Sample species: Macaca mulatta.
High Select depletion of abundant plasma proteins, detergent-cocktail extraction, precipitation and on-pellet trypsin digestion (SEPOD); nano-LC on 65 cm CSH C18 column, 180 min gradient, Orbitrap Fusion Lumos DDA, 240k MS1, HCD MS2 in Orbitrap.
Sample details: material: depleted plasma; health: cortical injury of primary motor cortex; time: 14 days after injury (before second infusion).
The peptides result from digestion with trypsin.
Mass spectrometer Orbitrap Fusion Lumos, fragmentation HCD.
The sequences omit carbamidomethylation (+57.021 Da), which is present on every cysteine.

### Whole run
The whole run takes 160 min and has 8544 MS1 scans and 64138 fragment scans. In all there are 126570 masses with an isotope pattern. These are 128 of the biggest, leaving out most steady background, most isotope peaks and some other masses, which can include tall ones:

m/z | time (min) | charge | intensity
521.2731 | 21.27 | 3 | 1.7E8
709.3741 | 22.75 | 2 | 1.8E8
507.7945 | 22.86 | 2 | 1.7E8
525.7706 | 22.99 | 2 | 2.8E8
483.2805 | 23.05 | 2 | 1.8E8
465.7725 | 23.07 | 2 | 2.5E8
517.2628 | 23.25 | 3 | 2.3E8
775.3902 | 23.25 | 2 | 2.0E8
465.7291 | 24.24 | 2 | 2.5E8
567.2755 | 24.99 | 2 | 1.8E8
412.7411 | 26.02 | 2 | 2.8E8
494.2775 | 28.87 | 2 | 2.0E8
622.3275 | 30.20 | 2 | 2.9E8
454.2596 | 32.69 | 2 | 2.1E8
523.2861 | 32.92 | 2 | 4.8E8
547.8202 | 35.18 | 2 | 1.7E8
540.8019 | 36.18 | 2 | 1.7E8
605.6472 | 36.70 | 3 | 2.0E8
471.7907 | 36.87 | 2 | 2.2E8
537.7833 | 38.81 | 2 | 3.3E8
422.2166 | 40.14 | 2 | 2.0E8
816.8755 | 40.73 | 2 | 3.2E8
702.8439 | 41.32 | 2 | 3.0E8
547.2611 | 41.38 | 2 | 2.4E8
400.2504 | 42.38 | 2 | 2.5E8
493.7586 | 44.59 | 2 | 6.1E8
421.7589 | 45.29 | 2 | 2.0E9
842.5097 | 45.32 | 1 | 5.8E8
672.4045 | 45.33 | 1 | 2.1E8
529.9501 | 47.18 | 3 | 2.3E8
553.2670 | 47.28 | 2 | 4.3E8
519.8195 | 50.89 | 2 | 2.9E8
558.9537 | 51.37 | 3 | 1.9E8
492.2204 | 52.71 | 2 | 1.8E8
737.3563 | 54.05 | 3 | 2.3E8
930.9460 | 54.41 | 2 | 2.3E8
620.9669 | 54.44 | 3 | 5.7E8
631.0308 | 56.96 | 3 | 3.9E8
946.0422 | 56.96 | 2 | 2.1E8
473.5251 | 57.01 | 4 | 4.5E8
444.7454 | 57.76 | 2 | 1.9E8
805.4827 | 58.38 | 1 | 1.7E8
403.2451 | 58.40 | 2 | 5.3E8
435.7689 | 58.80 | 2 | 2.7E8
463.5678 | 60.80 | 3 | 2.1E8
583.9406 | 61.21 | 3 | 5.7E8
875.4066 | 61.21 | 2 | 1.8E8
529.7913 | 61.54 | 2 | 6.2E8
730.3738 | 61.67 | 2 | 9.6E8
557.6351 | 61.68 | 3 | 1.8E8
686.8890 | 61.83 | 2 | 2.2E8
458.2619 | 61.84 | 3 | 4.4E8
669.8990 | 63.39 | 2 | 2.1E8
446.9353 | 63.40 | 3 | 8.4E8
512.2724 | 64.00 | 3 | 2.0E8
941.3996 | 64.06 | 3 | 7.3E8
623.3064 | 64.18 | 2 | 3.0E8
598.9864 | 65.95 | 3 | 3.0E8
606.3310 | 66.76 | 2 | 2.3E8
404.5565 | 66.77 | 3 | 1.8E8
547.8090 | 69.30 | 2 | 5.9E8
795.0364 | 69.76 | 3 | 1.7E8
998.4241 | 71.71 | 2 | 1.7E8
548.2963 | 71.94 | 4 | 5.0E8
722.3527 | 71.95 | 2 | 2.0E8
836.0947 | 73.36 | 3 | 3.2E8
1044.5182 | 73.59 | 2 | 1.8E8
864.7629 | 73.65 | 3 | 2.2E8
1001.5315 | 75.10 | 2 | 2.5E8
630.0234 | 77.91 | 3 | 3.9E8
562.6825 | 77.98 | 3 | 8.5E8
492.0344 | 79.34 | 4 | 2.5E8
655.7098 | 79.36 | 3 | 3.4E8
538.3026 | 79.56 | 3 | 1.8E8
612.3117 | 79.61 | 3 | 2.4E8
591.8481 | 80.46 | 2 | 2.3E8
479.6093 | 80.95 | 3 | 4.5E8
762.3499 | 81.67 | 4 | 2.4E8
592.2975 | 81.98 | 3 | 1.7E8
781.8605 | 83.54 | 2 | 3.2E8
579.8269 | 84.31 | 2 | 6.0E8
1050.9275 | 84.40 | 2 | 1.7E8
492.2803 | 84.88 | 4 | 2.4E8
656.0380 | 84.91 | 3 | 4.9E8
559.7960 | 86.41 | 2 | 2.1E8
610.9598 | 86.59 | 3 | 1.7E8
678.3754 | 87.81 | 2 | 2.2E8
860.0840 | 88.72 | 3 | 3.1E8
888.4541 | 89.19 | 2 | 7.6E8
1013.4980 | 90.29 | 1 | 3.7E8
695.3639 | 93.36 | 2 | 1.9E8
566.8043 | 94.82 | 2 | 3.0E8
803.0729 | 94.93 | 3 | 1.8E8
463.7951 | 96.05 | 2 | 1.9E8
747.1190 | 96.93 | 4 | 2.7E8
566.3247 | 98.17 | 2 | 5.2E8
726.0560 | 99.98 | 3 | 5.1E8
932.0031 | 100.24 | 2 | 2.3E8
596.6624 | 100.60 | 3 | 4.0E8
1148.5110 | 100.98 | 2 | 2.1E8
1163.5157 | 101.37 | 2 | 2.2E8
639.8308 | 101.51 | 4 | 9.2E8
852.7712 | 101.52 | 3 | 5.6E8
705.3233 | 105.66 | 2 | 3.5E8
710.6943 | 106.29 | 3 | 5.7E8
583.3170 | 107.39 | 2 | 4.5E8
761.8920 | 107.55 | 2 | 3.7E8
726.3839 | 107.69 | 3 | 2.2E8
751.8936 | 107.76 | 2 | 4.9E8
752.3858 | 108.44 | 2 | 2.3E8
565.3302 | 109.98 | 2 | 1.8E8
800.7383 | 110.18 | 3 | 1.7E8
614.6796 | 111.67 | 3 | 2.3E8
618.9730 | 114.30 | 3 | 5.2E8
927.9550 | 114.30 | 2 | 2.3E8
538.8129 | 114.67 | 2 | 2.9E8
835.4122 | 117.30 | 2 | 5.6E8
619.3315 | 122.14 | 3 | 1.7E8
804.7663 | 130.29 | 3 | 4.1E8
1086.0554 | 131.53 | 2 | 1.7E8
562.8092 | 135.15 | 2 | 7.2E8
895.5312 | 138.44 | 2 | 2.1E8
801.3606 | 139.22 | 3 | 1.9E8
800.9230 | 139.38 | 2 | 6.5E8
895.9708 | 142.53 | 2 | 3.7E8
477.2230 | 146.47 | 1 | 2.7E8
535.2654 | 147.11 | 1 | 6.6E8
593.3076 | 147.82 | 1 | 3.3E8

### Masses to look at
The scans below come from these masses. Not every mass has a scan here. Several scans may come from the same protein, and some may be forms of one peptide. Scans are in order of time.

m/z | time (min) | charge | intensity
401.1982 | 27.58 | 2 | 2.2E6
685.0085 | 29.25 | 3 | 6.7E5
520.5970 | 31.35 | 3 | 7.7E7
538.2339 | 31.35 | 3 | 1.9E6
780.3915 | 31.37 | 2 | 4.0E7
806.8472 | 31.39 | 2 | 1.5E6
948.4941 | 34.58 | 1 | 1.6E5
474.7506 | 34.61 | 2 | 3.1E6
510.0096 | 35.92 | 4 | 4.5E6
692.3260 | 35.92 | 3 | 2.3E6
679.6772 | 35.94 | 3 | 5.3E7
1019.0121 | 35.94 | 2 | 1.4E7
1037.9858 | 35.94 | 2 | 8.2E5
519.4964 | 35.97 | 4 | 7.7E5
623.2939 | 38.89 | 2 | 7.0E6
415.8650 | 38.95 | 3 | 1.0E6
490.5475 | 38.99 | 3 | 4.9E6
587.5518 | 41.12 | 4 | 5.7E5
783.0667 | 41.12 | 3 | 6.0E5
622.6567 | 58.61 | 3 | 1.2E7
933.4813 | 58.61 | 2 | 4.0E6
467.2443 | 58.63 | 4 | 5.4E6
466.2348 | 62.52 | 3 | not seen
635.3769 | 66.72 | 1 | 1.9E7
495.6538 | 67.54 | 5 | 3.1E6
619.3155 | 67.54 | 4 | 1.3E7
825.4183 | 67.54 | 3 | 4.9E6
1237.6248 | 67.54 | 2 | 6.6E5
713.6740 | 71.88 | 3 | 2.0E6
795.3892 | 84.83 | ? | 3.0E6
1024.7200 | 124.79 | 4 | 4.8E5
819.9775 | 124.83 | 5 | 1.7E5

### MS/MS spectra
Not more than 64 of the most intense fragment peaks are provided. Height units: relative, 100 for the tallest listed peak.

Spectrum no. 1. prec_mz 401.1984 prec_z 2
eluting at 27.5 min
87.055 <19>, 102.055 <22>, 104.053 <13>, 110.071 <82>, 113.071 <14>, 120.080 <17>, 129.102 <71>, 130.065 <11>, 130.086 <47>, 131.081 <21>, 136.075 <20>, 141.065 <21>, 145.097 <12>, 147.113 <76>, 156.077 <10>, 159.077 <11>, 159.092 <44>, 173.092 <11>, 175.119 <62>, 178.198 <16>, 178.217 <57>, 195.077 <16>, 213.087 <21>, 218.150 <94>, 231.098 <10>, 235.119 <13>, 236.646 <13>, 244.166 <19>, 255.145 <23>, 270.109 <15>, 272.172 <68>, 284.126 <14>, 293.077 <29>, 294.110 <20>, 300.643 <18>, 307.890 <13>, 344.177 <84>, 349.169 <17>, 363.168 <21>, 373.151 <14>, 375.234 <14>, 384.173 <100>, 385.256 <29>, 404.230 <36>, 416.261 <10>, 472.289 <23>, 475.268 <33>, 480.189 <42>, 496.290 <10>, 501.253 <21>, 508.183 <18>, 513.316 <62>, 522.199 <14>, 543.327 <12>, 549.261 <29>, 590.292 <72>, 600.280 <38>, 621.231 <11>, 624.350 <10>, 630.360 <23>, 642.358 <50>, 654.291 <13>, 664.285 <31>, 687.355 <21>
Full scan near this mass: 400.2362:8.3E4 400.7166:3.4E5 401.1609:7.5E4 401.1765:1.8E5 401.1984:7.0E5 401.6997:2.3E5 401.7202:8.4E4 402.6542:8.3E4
Ions assigned:
147.113: y1
218.150: y2
404.230: y3
475.268: y4
590.292: y5
687.355: y6
344.177: y6 2+
129.102: y1-H2O
130.086: y1-NH3
195.077: b2-NH3
87.055: a1
284.126: PDA internal
373.151: DAW internal
159.092: immonium W
ID: NPDAWAK - 0.99

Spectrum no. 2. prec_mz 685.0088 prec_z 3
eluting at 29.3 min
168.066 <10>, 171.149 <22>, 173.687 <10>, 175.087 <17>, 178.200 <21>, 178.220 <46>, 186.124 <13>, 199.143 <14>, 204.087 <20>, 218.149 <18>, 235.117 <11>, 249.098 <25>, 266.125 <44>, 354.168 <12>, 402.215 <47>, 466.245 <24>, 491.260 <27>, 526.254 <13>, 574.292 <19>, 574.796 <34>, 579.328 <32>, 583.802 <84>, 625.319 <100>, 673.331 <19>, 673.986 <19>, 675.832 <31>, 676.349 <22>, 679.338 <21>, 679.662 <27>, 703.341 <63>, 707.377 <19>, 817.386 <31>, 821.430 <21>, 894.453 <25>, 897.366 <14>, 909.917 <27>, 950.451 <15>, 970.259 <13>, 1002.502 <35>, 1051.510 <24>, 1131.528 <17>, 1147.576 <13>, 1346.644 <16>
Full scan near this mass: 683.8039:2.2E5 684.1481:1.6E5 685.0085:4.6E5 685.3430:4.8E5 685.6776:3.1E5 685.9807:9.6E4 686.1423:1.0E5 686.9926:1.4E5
Ions assigned:
218.149: y2
491.260: y4
703.341: y6
817.386: y7
1002.502: y9
1131.528: y10
1346.644: y12
894.453: y16 2+
266.125: b2
466.245: b4
579.328: b5
707.377: b6
821.430: b7
1051.510: b9
526.254: b9 2+
675.832: b12 2+
249.098: b2-NH3
175.087: b3-H2O 2+
402.215: b7-H2O 2+
909.917: b16-NH3 2+
679.338: p-NH3 3+
186.124: GK internal
ID: HQTVLQNTEGKNPDAW[Oxidation]AK - 0.70

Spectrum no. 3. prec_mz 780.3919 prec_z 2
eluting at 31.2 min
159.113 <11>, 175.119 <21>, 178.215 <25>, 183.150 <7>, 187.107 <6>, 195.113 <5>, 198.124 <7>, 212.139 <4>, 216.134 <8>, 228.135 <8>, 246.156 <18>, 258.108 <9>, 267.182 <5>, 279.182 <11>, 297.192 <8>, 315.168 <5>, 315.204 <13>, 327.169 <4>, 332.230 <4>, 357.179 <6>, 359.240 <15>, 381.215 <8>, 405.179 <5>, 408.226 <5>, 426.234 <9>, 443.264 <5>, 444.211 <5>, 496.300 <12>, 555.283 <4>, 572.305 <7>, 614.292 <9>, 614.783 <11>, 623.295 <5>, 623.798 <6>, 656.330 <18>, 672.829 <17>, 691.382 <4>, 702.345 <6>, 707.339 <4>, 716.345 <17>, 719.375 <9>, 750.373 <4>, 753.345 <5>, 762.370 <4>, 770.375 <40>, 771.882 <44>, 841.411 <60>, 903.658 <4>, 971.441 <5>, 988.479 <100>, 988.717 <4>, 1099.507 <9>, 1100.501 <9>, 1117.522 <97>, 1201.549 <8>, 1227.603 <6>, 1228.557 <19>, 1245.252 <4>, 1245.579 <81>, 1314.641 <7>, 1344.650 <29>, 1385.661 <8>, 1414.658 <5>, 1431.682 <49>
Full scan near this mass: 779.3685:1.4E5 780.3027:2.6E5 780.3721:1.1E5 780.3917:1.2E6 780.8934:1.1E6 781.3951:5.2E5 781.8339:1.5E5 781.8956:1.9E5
Ions assigned:
175.119: y1
246.156: y2
359.240: y3
496.300: y4
656.330: y5
770.375: y6
841.411: y7
988.479: y8
1117.522: y9
1245.579: y10
623.295: y10 2+
1344.650: y11
672.829: y11 2+
1431.682: y12
716.345: y12 2+
216.134: b2
315.204: b3
443.264: b4
572.305: b5
719.375: b6
1201.549: b10
1385.661: b12
753.345: y6-NH3
1099.507: y9-H2O
1100.501: y9-NH3
1228.557: y10-NH3
614.292: y10-H2O 2+
614.783: y10-NH3 2+
1414.658: y12-NH3
707.339: y12-H2O 2+
198.124: b2-H2O
297.192: b3-H2O
426.234: b4-NH3
555.283: b5-NH3
702.345: b6-NH3
691.382: a6
771.882: p-NH3 2+
159.113: SV-CO internal
187.107: SV internal
228.135: VQ internal
258.108: QE internal
315.168: SVQ internal
357.179: VQE internal
405.179: QEF internal
444.211: SVQE internal
623.798: y10 2+ isotope
ID: KSVQEFANCHLAR - 0.99

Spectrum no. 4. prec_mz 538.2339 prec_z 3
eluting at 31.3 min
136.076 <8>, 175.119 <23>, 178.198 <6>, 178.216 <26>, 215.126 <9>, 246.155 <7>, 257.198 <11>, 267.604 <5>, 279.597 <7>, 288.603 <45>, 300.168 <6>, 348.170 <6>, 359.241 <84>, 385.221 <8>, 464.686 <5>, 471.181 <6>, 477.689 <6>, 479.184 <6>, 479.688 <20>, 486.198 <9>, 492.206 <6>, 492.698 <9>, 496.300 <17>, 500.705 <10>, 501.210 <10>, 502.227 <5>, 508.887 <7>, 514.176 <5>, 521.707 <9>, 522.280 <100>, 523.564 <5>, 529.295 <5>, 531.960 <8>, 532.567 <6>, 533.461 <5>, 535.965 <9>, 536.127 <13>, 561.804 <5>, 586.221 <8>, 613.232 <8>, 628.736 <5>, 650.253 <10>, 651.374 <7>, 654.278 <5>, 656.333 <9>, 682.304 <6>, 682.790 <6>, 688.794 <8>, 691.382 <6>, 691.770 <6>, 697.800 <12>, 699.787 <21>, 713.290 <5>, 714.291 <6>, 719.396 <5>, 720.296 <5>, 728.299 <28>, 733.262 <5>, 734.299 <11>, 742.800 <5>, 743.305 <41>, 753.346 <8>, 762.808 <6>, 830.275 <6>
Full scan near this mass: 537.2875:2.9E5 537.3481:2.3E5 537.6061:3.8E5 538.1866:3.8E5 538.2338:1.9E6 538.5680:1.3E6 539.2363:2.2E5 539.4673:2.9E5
Compared with scan 3, the neutral mass is about 52.91 Da heavier. Shared peaks include that scan's y1, y2, y3, y4 and y5. Moved by the same mass, divided by the ion's charge: scan 3's y12 2+ to 742.800.
Ions assigned:
175.119: y1
246.155: y2
359.241: y3
496.300: y4
656.333: y5
742.800: y12 2+
479.184: b8 2+
753.346: y6-NH3
734.299: y12-NH3 2+
532.567: p-NH3 3+
ID: KSVQEFANCHLAR, carrying an iron(III) ion in place of three protons (+52.911 Da) at an undetermined site - 0.90

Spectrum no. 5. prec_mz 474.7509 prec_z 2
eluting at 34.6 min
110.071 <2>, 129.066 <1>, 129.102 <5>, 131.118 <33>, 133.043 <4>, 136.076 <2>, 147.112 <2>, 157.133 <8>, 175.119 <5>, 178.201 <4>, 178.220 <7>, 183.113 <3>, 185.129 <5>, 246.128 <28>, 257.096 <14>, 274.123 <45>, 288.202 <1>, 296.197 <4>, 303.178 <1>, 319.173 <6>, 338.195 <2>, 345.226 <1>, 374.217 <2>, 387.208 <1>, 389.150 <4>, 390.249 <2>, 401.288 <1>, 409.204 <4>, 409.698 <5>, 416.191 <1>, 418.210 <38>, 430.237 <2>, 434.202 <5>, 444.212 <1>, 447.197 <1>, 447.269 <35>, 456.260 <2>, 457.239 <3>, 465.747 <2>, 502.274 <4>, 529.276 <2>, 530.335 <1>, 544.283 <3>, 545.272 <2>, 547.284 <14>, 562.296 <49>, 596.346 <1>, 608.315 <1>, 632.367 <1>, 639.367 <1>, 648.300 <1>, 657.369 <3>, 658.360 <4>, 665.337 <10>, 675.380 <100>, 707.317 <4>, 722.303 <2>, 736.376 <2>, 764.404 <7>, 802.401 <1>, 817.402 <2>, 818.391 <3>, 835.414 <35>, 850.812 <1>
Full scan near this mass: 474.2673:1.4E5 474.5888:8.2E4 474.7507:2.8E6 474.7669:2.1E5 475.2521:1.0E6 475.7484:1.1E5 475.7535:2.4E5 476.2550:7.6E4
Ions assigned:
147.112: y1
390.249: y3
447.269: y4
562.296: y5
675.380: y6
338.195: y6 2+
835.414: y7
418.210: y7 2+
274.123: b2
387.208: b3
129.102: y1-H2O
430.237: y4-NH3
544.283: y5-H2O
545.272: y5-NH3
657.369: y6-H2O
658.360: y6-NH3
817.402: y7-H2O
818.391: y7-NH3
409.204: y7-H2O 2+
409.698: y7-NH3 2+
246.128: a2
465.747: p-H2O 2+
389.150: CLD internal
416.191: DGSR internal
133.043: immonium C(cam)
ID: LCLDGSRK - 0.99

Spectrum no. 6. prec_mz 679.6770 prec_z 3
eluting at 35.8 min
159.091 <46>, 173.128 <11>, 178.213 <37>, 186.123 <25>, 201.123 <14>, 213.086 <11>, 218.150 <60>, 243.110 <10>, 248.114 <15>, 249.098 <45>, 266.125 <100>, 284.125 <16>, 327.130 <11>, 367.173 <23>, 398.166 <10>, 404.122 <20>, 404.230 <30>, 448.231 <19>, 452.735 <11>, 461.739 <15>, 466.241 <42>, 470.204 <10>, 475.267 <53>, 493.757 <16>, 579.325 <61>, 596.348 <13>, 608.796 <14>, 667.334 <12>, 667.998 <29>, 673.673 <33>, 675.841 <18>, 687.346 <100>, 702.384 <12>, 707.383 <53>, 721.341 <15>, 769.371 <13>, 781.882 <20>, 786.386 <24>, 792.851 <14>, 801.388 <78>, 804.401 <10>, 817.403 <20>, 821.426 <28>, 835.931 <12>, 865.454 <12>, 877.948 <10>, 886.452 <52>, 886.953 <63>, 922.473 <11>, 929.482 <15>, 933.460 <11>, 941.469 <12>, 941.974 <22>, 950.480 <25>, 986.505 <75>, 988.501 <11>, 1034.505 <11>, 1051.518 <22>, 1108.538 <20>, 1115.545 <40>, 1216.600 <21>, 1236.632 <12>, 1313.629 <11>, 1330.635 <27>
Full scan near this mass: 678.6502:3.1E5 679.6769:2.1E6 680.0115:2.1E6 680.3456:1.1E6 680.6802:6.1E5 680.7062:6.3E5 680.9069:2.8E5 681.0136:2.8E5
Compared with scan 1, the neutral mass is about 1235.63 Da heavier. Recurring here: scan 1's y2, y3, y4 and y6.
Ions assigned:
218.150: y2
404.230: y3
475.267: y4
687.346: y6
801.388: y7
929.482: y8
986.505: y9
493.757: y9 2+
1115.545: y10
1216.600: y11
608.796: y11 2+
1330.635: y12
786.386: y14 2+
835.931: y15 2+
886.452: y16 2+
950.480: y17 2+
266.125: b2
367.173: b3
466.241: b4
579.325: b5
707.383: b6
821.426: b7
922.473: b8
461.739: b8 2+
1051.518: b9
1108.538: b10
1236.632: b11
675.841: b12 2+
781.882: b14 2+
817.403: b15 2+
201.123: y2-NH3
721.341: y13-NH3 2+
941.469: y17-H2O 2+
941.974: y17-NH3 2+
248.114: b2-H2O
249.098: b2-NH3
448.231: b4-H2O
804.401: b7-NH3
452.735: b8-H2O 2+
667.334: b12-NH3 2+
673.673: p-H2O 3+
186.123: GK internal
213.086: PD internal
243.110: QN internal
284.125: PDA internal
327.130: NPD internal
398.166: NPDA internal
470.204: PDAW internal
159.091: immonium W
886.953: y16 2+ isotope
ID: HQTVLQNTEGKNPDAWAK - 0.99

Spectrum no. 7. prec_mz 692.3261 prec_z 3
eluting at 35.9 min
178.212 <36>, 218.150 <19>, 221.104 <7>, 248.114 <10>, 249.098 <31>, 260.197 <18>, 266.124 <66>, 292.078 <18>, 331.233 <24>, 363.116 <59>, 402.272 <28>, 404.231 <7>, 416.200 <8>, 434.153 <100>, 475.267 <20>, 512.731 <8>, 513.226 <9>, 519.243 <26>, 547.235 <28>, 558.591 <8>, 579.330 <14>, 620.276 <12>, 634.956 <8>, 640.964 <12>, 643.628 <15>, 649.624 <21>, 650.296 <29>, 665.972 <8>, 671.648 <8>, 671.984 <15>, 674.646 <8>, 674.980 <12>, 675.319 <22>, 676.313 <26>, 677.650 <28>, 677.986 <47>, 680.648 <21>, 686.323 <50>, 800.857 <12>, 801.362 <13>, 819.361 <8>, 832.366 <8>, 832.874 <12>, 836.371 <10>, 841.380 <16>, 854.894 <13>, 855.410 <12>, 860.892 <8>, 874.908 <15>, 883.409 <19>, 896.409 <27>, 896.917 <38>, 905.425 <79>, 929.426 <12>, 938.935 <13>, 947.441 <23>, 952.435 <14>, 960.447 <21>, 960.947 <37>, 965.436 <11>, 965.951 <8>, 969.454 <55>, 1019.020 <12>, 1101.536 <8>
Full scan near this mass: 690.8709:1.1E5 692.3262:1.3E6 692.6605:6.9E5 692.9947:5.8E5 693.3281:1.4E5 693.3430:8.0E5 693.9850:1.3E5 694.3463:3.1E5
Ions assigned:
218.150: y2
404.231: y3
475.267: y4
512.731: y9 2+
854.894: y15 2+
905.425: y16 2+
969.454: y17 2+
266.124: b2
579.330: b5
800.857: b14 2+
836.371: b15 2+
929.426: b16 2+
896.409: y16-H2O 2+
896.917: y16-NH3 2+
960.447: y17-H2O 2+
960.947: y17-NH3 2+
248.114: b2-H2O
249.098: b2-NH3
686.323: p-H2O 3+
801.362: b14 2+ isotope
ID: HQTVLQNTEGKNPDAWAK plus a calcium ion in place of two protons (+37.947 Da), site not determined - 0.40

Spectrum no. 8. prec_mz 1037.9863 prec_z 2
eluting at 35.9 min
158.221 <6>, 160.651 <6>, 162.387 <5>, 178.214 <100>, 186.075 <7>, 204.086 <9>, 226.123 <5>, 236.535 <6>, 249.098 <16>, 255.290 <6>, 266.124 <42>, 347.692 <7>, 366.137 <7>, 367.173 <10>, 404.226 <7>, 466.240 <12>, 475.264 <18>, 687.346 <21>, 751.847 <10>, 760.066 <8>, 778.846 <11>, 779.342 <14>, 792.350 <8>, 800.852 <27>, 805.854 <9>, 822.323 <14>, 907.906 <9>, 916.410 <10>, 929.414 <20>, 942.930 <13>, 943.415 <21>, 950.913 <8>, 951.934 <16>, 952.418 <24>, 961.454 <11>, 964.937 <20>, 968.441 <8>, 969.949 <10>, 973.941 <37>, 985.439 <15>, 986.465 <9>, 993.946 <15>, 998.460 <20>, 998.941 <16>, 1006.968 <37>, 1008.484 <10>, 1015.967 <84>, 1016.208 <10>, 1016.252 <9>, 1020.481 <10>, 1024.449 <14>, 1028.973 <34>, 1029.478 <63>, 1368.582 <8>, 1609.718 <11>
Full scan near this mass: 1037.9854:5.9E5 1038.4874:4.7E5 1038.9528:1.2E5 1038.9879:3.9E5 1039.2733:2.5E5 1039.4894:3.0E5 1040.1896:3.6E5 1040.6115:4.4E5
Compared with scan 6, the neutral mass is about 37.95 Da heavier. Recurring here: scan 6's b2, b3, b4, y3, y4 and y6. Moved by the same mass, divided by the ion's charge: scan 6's b14 2+ to 800.852, y12 to 1368.582.
Ions assigned:
404.226: y3
475.264: y4
687.346: y6
1368.582: y12
1609.718: y14
266.124: b2
367.173: b3
466.240: b4
800.852: b14 2+
929.414: b16 2+
964.937: b17 2+
249.098: b2-NH3
792.350: b14-NH3 2+
1028.973: p-H2O 2+
1029.478: p-NH3 2+
ID: HQTVLQNTEGKNPDAWAK + a calcium ion in place of two protons (+37.947 Da) (site open) - 0.90

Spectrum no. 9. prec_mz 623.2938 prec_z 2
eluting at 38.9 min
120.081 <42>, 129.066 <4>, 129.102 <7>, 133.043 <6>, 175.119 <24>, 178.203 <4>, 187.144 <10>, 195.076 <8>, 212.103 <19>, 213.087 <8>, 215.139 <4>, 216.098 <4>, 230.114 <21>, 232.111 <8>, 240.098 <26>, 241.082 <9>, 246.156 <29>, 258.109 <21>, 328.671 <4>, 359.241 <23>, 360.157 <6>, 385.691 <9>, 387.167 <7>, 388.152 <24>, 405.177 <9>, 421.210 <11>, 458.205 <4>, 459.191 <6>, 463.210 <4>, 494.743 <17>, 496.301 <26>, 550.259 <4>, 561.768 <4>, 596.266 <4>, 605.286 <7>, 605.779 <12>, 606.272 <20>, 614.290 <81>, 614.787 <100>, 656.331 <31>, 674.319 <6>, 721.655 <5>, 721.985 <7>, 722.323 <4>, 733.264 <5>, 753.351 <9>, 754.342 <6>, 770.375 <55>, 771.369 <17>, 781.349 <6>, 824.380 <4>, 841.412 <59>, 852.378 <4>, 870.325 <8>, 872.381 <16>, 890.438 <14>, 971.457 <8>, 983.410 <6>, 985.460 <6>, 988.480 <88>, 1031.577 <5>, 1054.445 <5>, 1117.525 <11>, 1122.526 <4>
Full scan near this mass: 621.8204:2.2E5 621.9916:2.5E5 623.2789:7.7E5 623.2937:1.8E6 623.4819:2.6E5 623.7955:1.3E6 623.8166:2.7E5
Compared with scan 3, this peptide measures about 314.20 Da lighter. The peaks in common include that scan's y2, y3, y4, y5, y6, y7, y8 and y9. Moved by the same mass: that scan's b5 to 258.109 (b2 here), b6 to 405.177 (b3 here).
Ions assigned:
175.119: y1
246.156: y2
359.241: y3
496.301: y4
656.331: y5
328.671: y5 2+
770.375: y6
385.691: y6 2+
841.412: y7
421.210: y7 2+
988.480: y8
494.743: y8 2+
1117.525: y9
258.109: b2
405.177: b3
753.351: y6-NH3
824.380: y7-NH3
971.457: y8-NH3
550.259: y9-H2O 2+
240.098: b2-H2O
241.082: b2-NH3
387.167: b3-H2O
388.152: b3-NH3
458.205: b4-H2O
459.191: b4-NH3
733.264: b6-NH3
870.325: b7-NH3
983.410: b8-NH3
1054.445: b9-NH3
230.114: a2
614.290: p-H2O 2+
614.787: p-NH3 2+
120.081: immonium F
133.043: immonium C(cam)
ID: QEFANCHLAR - 0.99

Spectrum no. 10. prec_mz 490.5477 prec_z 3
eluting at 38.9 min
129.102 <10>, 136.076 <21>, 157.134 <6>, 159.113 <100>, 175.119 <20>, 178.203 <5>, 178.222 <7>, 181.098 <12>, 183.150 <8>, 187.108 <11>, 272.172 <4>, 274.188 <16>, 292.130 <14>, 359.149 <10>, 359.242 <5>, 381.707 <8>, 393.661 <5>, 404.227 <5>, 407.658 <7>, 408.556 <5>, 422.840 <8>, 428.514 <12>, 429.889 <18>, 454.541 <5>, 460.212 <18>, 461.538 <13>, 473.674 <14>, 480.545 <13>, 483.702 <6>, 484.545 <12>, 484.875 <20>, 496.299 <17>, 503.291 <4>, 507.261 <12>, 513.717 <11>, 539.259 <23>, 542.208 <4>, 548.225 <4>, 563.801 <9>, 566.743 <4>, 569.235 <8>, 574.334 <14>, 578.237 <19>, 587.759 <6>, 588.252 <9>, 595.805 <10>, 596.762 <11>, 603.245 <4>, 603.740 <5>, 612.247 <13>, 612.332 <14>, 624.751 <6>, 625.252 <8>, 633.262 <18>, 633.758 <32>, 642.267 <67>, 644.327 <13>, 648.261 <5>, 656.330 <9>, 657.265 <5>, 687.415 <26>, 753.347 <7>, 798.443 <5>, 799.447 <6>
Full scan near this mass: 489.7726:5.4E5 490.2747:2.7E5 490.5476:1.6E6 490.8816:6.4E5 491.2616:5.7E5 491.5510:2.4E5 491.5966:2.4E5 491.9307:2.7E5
Against scan 3, the neutral mass is about 90.15 Da lighter. Recurring here: scan 3's y1, y3, y4 and y5.
Ions assigned:
175.119: y1
359.242: y3
496.299: y4
656.330: y5
578.237: y9 2+
642.267: y10 2+
428.514: y10 3+
461.538: y11 3+
187.108: b2
648.261: b11 2+
753.347: y6-NH3
569.235: y9-H2O 2+
633.262: y10-H2O 2+
633.758: y10-NH3 2+
603.740: b10-H2O 2+
159.113: a2
484.545: p-H2O 3+
484.875: p-NH3 3+
ID: SVQEFANCHLAR and a calcium ion in place of two protons (+37.947 Da), position not fixed by the fragments - 0.90

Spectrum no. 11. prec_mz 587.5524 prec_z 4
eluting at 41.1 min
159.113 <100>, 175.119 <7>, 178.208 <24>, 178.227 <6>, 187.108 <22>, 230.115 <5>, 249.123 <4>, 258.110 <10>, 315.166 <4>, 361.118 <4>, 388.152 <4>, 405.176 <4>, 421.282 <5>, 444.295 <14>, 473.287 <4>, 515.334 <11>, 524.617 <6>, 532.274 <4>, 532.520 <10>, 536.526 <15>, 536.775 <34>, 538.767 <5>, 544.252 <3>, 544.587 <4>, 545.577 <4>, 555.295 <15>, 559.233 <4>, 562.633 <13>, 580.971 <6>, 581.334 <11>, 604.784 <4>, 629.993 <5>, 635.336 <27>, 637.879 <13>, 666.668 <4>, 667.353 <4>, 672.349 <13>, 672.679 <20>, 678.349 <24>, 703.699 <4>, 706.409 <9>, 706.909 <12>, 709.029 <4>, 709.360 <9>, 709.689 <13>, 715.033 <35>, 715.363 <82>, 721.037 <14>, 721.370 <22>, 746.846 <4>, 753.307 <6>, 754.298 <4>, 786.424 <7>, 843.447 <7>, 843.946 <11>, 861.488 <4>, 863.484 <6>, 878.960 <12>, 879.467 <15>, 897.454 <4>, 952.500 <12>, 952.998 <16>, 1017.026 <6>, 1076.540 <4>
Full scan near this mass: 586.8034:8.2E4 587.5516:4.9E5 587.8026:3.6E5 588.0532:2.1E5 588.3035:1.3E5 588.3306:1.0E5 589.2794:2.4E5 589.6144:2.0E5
Against scan 10, this peptide measures about 877.56 Da heavier. The peaks in common include that scan's b2 and y1. Shifted by that mass, divided by the ion's charge: that scan's y9 2+ to 1017.026 (y18 2+ here), y10 3+ to 721.037 (y19 3+ here).
Ions assigned:
175.119: y1
444.295: y4
515.334: y5
863.484: y8
581.334: y11 2+
637.879: y12 2+
706.409: y13 2+
786.424: y14 2+
524.617: y14 3+
843.447: y15 2+
562.633: y15 3+
878.960: y16 2+
952.500: y17 2+
635.336: y17 3+
1017.026: y18 2+
678.349: y18 3+
721.037: y19 3+
187.108: b2
315.166: b3
159.113: a2
230.115: QE-CO internal
258.110: QE internal
405.176: QEF internal
706.909: y13 2+ isotope
721.370: y19 3+ isotope
843.946: y15 2+ isotope
879.467: y16 2+ isotope
952.998: y17 2+ isotope
ID: SVQEFANCHLARAPNHAVVAR - 0.99

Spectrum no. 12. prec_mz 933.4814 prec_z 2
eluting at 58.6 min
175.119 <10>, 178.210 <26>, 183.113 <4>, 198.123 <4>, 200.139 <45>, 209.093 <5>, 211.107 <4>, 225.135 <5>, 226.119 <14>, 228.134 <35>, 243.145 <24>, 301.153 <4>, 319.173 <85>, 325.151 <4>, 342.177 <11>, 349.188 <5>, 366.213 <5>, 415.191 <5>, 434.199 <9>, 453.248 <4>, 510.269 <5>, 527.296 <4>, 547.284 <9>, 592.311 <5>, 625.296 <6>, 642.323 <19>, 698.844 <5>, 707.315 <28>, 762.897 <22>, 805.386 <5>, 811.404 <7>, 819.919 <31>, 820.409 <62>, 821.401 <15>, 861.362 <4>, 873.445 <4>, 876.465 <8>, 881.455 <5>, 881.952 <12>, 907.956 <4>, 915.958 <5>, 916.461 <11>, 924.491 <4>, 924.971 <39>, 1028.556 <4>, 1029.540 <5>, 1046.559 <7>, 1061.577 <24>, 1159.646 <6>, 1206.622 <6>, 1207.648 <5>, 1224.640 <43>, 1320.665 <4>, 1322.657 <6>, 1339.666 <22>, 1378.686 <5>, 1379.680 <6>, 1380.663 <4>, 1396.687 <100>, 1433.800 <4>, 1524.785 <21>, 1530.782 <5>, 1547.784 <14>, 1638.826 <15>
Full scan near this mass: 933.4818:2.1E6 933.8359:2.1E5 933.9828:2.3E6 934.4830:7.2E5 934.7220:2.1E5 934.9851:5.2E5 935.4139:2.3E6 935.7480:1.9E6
Ions assigned:
175.119: y1
319.173: y3
434.199: y4
547.284: y5
707.315: y6
1061.577: y9
1224.640: y10
1339.666: y11
1396.687: y12
698.844: y12 2+
1524.785: y13
762.897: y13 2+
1638.826: y14
819.919: y14 2+
876.465: y15 2+
228.134: b2
342.177: b3
527.296: b5
642.323: b6
805.386: b7
1046.559: b9
1159.646: b10
1547.784: b13
1206.622: y10-H2O
1378.686: y12-H2O
811.404: y14-NH3 2+
211.107: b2-NH3
325.151: b3-NH3
453.248: b4-NH3
510.269: b5-NH3
625.296: b6-NH3
916.461: b8-NH3
1028.556: b9-H2O
1029.540: b9-NH3
200.139: a2
924.971: p-NH3 2+
243.145: NK internal
301.153: KGD internal
415.191: NKGD internal
1379.680: y12-H2O isotope
ID: NLNKGDYKLLCLDGSR - 0.99

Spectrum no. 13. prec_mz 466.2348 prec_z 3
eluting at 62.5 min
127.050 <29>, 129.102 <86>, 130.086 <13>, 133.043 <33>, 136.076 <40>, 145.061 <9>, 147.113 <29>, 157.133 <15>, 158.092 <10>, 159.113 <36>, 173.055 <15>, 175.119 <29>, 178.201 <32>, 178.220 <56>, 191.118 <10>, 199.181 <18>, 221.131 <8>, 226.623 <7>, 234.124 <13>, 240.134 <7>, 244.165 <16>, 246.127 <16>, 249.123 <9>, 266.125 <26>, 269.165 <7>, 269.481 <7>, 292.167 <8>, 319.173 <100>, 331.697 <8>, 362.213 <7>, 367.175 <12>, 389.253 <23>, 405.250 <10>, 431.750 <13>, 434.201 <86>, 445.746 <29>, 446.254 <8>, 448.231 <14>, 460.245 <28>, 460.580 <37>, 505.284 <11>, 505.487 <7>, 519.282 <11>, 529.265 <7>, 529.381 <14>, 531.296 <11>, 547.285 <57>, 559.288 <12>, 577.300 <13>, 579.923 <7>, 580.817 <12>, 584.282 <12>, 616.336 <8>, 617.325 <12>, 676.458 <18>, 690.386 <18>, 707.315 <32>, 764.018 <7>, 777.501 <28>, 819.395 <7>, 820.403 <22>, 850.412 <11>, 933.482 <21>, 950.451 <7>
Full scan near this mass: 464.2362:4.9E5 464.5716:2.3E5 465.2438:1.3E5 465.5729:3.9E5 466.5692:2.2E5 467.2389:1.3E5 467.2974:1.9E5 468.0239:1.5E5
Against scan 12, this peptide measures about 469.27 Da lighter. Recurring here: that scan's y1, y3, y4, y5 and y6. Moved by the same mass: scan 12's b6 to 173.055 (b2 here), b9 to 577.300 (b5 here), b10 to 690.386 (b6 here).
Ions assigned:
175.119: y1
319.173: y3
434.201: y4
547.285: y5
707.315: y6
820.403: y7
933.482: y8
531.296: y9 2+
173.055: b2
577.300: b5
690.386: b6
850.412: b7
158.092: y1-NH3
559.288: b5-H2O
145.061: a2
405.250: YKL internal
133.043: immonium C(cam)
136.076: immonium Y
ID: GDYKLLCLDGSR - 0.99

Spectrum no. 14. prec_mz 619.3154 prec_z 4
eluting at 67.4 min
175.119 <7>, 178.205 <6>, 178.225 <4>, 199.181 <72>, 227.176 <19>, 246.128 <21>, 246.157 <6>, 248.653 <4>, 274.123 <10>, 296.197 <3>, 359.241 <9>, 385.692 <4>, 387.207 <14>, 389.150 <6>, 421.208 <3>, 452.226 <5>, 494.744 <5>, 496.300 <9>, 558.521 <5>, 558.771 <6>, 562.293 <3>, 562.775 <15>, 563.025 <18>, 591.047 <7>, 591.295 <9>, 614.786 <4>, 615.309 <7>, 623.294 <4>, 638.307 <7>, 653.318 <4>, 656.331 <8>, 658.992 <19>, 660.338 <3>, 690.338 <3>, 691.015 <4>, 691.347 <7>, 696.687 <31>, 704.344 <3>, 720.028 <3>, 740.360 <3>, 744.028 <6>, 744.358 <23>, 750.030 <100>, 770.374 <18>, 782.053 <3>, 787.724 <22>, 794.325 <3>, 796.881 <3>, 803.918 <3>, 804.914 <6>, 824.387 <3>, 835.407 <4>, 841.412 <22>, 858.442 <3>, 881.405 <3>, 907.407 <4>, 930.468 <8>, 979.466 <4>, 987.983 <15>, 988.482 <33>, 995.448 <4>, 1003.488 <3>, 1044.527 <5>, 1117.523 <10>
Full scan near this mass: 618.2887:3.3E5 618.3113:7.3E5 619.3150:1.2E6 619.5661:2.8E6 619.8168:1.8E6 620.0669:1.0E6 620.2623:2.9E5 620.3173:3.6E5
Compared with scan 3, the neutral mass is about 914.46 Da heavier. The peaks in common include that scan's y3, y4, y5, y6, y7, y8, y9 and y10 2+.
Ions assigned:
175.119: y1
246.157: y2
359.241: y3
496.300: y4
248.653: y4 2+
656.331: y5
770.374: y6
385.692: y6 2+
841.412: y7
421.208: y7 2+
988.482: y8
494.744: y8 2+
1117.523: y9
623.294: y10 2+
858.442: y14 2+
930.468: y16 2+
987.983: y17 2+
658.992: y17 3+
1044.527: y18 2+
696.687: y18 3+
750.030: y19 3+
562.775: y19 4+
787.724: y20 3+
591.047: y20 4+
227.176: b2
387.207: b3
824.387: y7-NH3
614.786: y10-NH3 2+
979.466: y17-NH3 2+
199.181: a2
246.128: LC-CO internal
274.123: LC internal
389.150: CLD internal
563.025: y19 4+ isotope
591.295: y20 4+ isotope
ID: LLCLDGSRKSVQEFANCHLAR - 0.99
Probable co-eluting peptide: EDGGGWWYNR/2 at m/z 620.26, with y3 452.226, y4 638.307, y6 881.405, y8 995.448

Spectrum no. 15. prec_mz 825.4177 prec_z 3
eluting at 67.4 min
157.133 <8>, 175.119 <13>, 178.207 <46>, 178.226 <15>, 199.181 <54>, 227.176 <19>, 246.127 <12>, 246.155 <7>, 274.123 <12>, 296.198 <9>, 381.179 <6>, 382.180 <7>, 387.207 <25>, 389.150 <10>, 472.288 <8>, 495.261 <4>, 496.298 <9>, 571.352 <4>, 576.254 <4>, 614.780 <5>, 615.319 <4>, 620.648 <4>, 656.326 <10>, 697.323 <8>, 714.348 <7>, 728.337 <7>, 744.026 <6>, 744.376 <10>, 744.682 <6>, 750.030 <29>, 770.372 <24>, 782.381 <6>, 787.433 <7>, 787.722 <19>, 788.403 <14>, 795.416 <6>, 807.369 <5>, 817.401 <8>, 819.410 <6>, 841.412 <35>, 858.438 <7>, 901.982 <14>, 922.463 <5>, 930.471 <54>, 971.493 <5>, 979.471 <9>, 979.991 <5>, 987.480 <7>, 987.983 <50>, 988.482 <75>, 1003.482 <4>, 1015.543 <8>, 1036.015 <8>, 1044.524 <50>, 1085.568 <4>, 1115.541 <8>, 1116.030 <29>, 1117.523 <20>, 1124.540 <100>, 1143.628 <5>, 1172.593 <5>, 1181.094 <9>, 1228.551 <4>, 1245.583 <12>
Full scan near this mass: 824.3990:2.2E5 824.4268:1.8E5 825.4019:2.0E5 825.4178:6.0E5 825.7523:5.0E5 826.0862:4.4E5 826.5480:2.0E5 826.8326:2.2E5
The same neutral mass as scan 14, at another charge and at about the same time. The peaks in common include that scan's y8, y9, y14 2+, y16 2+, y17 2+, y18 2+, y19 3+ and y20 3+.
Ions assigned:
175.119: y1
246.155: y2
496.298: y4
656.326: y5
770.372: y6
841.412: y7
988.482: y8
1117.523: y9
1245.583: y10
858.438: y14 2+
930.471: y16 2+
987.983: y17 2+
1044.524: y18 2+
1124.540: y19 2+
750.030: y19 3+
1181.094: y20 2+
787.722: y20 3+
227.176: b2
387.207: b3
615.319: b5
1228.551: y10-NH3
614.780: y10-NH3 2+
979.471: y17-NH3 2+
1036.015: y18-NH3 2+
1115.541: y19-H2O 2+
1116.030: y19-NH3 2+
199.181: a2
819.410: p-H2O 3+
246.127: LC-CO internal
274.123: LC internal
389.150: CLD internal
ID: LLCLDGSRKSVQEFANCHLAR - 0.99

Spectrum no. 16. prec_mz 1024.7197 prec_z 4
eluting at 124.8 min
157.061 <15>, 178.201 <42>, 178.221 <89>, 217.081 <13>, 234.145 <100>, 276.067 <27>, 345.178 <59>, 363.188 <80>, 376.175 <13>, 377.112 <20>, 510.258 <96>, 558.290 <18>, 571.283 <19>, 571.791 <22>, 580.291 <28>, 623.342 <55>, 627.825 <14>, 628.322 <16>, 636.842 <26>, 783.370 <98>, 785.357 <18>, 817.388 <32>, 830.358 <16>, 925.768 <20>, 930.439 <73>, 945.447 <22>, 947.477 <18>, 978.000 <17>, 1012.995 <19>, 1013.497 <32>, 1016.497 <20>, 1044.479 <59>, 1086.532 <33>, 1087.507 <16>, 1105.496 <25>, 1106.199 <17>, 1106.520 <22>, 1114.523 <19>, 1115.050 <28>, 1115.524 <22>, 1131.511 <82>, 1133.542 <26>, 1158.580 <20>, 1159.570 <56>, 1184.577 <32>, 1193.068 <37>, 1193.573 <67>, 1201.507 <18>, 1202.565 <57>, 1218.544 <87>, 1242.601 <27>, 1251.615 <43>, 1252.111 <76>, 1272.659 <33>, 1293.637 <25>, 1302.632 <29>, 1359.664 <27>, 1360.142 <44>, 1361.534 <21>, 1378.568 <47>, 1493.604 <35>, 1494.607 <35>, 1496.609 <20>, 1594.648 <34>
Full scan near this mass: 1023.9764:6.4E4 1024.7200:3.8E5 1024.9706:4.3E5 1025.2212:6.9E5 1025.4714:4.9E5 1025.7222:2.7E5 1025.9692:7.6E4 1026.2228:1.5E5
Ions assigned:
234.145: y2
363.188: y3
510.258: y4
623.342: y5
783.370: y6
930.439: y7
1044.479: y8
1131.511: y9
1218.544: y10
1378.568: y11
1493.604: y12
1594.648: y13
558.290: b5
817.388: b7
945.447: b8
1159.570: b10
580.291: b10 2+
1272.659: b11
636.842: b11 2+
947.477: b16 2+
1012.995: b17 2+
1086.532: b18 2+
1115.050: b19 2+
1158.580: b20 2+
1251.615: b22 2+
1359.664: b24 2+
345.178: y3-H2O
1201.507: y10-NH3
1361.534: y11-NH3
571.283: b10-H2O 2+
627.825: b11-H2O 2+
628.322: b11-NH3 2+
1106.520: b19-NH3 2+
1193.068: b21-H2O 2+
1193.573: b21-NH3 2+
1242.601: b22-H2O 2+
1293.637: b23-NH3 2+
217.081: TD internal
276.067: DC internal
377.112: TDC internal
1013.497: b17 2+ isotope
1252.111: b22 2+ isotope
1494.607: y12 isotope
ID: KDKADCVQTLLLDQQHMFGSSVTDCSSNFCLFESK - 0.99

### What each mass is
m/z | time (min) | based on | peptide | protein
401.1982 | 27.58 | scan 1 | NPDAWAK | Serotransferrin (A0A5K1UJL3)
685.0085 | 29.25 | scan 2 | HQTVLQNTEGKNPDAW[Oxidation]AK (uncertain) | Serotransferrin (A0A5K1UJL3), if the peptide is right
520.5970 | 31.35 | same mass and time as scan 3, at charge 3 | KSVQEFANCHLAR | Serotransferrin (A0A5K1UJL3)
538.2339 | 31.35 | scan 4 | KSVQEFANCHLAR with an iron(III) ion in place of three protons (+52.911 Da) (unlocalised) | Serotransferrin (A0A5K1UJL3)
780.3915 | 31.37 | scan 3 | KSVQEFANCHLAR | Serotransferrin (A0A5K1UJL3)
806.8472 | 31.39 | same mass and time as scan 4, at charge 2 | KSVQEFANCHLAR and an iron(III) ion in place of three protons (+52.911 Da), position not fixed by the fragments | Serotransferrin (A0A5K1UJL3)
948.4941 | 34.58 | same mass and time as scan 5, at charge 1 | LCLDGSRK | Serotransferrin (A0A5K1UJL3)
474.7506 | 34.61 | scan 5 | LCLDGSRK | Serotransferrin (A0A5K1UJL3)
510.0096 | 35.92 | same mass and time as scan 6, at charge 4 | HQTVLQNTEGKNPDAWAK | Serotransferrin (A0A5K1UJL3)
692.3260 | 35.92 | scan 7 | HQTVLQNTEGKNPDAWAK and a calcium ion in place of two protons (+37.947 Da), position not fixed by the fragments (only a guess) | Serotransferrin (A0A5K1UJL3), if the peptide is right
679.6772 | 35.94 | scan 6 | HQTVLQNTEGKNPDAWAK | Serotransferrin (A0A5K1UJL3)
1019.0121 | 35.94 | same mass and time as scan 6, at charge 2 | HQTVLQNTEGKNPDAWAK | Serotransferrin (A0A5K1UJL3)
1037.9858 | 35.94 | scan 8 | HQTVLQNTEGKNPDAWAK + a calcium ion in place of two protons (+37.947 Da) (site open) | Serotransferrin (A0A5K1UJL3)
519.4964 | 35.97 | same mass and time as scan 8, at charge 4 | HQTVLQNTEGKNPDAWAK with a calcium ion in place of two protons (+37.947 Da); the site is not settled | Serotransferrin (A0A5K1UJL3)
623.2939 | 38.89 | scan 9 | QEFANCHLAR | Serotransferrin (A0A5K1UJL3)
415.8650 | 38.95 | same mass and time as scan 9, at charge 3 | QEFANCHLAR | Serotransferrin (A0A5K1UJL3)
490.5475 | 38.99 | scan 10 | SVQEFANCHLAR with a calcium ion in place of two protons (+37.947 Da) (unlocalised) | Serotransferrin (A0A5K1UJL3)
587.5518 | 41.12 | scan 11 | SVQEFANCHLARAPNHAVVAR | Serotransferrin (A0A5K1UJL3)
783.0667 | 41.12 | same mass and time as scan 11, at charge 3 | SVQEFANCHLARAPNHAVVAR | Serotransferrin (A0A5K1UJL3)
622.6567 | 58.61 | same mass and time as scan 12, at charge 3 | NLNKGDYKLLCLDGSR | Serotransferrin (A0A5K1UJL3)
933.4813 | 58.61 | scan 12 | NLNKGDYKLLCLDGSR | Serotransferrin (A0A5K1UJL3)
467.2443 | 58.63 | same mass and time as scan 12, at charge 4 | NLNKGDYKLLCLDGSR | Serotransferrin (A0A5K1UJL3)
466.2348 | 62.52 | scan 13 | GDYKLLCLDGSR | Serotransferrin (A0A5K1UJL3)
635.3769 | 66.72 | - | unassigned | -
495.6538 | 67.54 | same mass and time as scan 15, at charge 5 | LLCLDGSRKSVQEFANCHLAR | Serotransferrin (A0A5K1UJL3)
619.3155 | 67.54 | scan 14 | LLCLDGSRKSVQEFANCHLAR | Serotransferrin (A0A5K1UJL3)
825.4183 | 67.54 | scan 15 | LLCLDGSRKSVQEFANCHLAR | Serotransferrin (A0A5K1UJL3)
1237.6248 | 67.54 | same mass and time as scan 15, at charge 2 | LLCLDGSRKSVQEFANCHLAR | Serotransferrin (A0A5K1UJL3)
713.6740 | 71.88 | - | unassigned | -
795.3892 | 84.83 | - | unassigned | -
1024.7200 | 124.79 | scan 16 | KDKADCVQTLLLDQQHMFGSSVTDCSSNFCLFESK | Serotransferrin (A0A5K1UJL3)
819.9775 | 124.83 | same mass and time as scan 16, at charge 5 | KDKADCVQTLLLDQQHMFGSSVTDCSSNFCLFESK | Serotransferrin (A0A5K1UJL3)

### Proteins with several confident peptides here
- Scans 1, 3, 4, 5, 6, 8, 9, 10, 11, 12, 13, 14, 15 and 16: 11 peptides of Serotransferrin (TF, A0A5K1UJL3). These scans cover residues 554-644 of its 698 residues. Scans 2 and 7 may belong here too.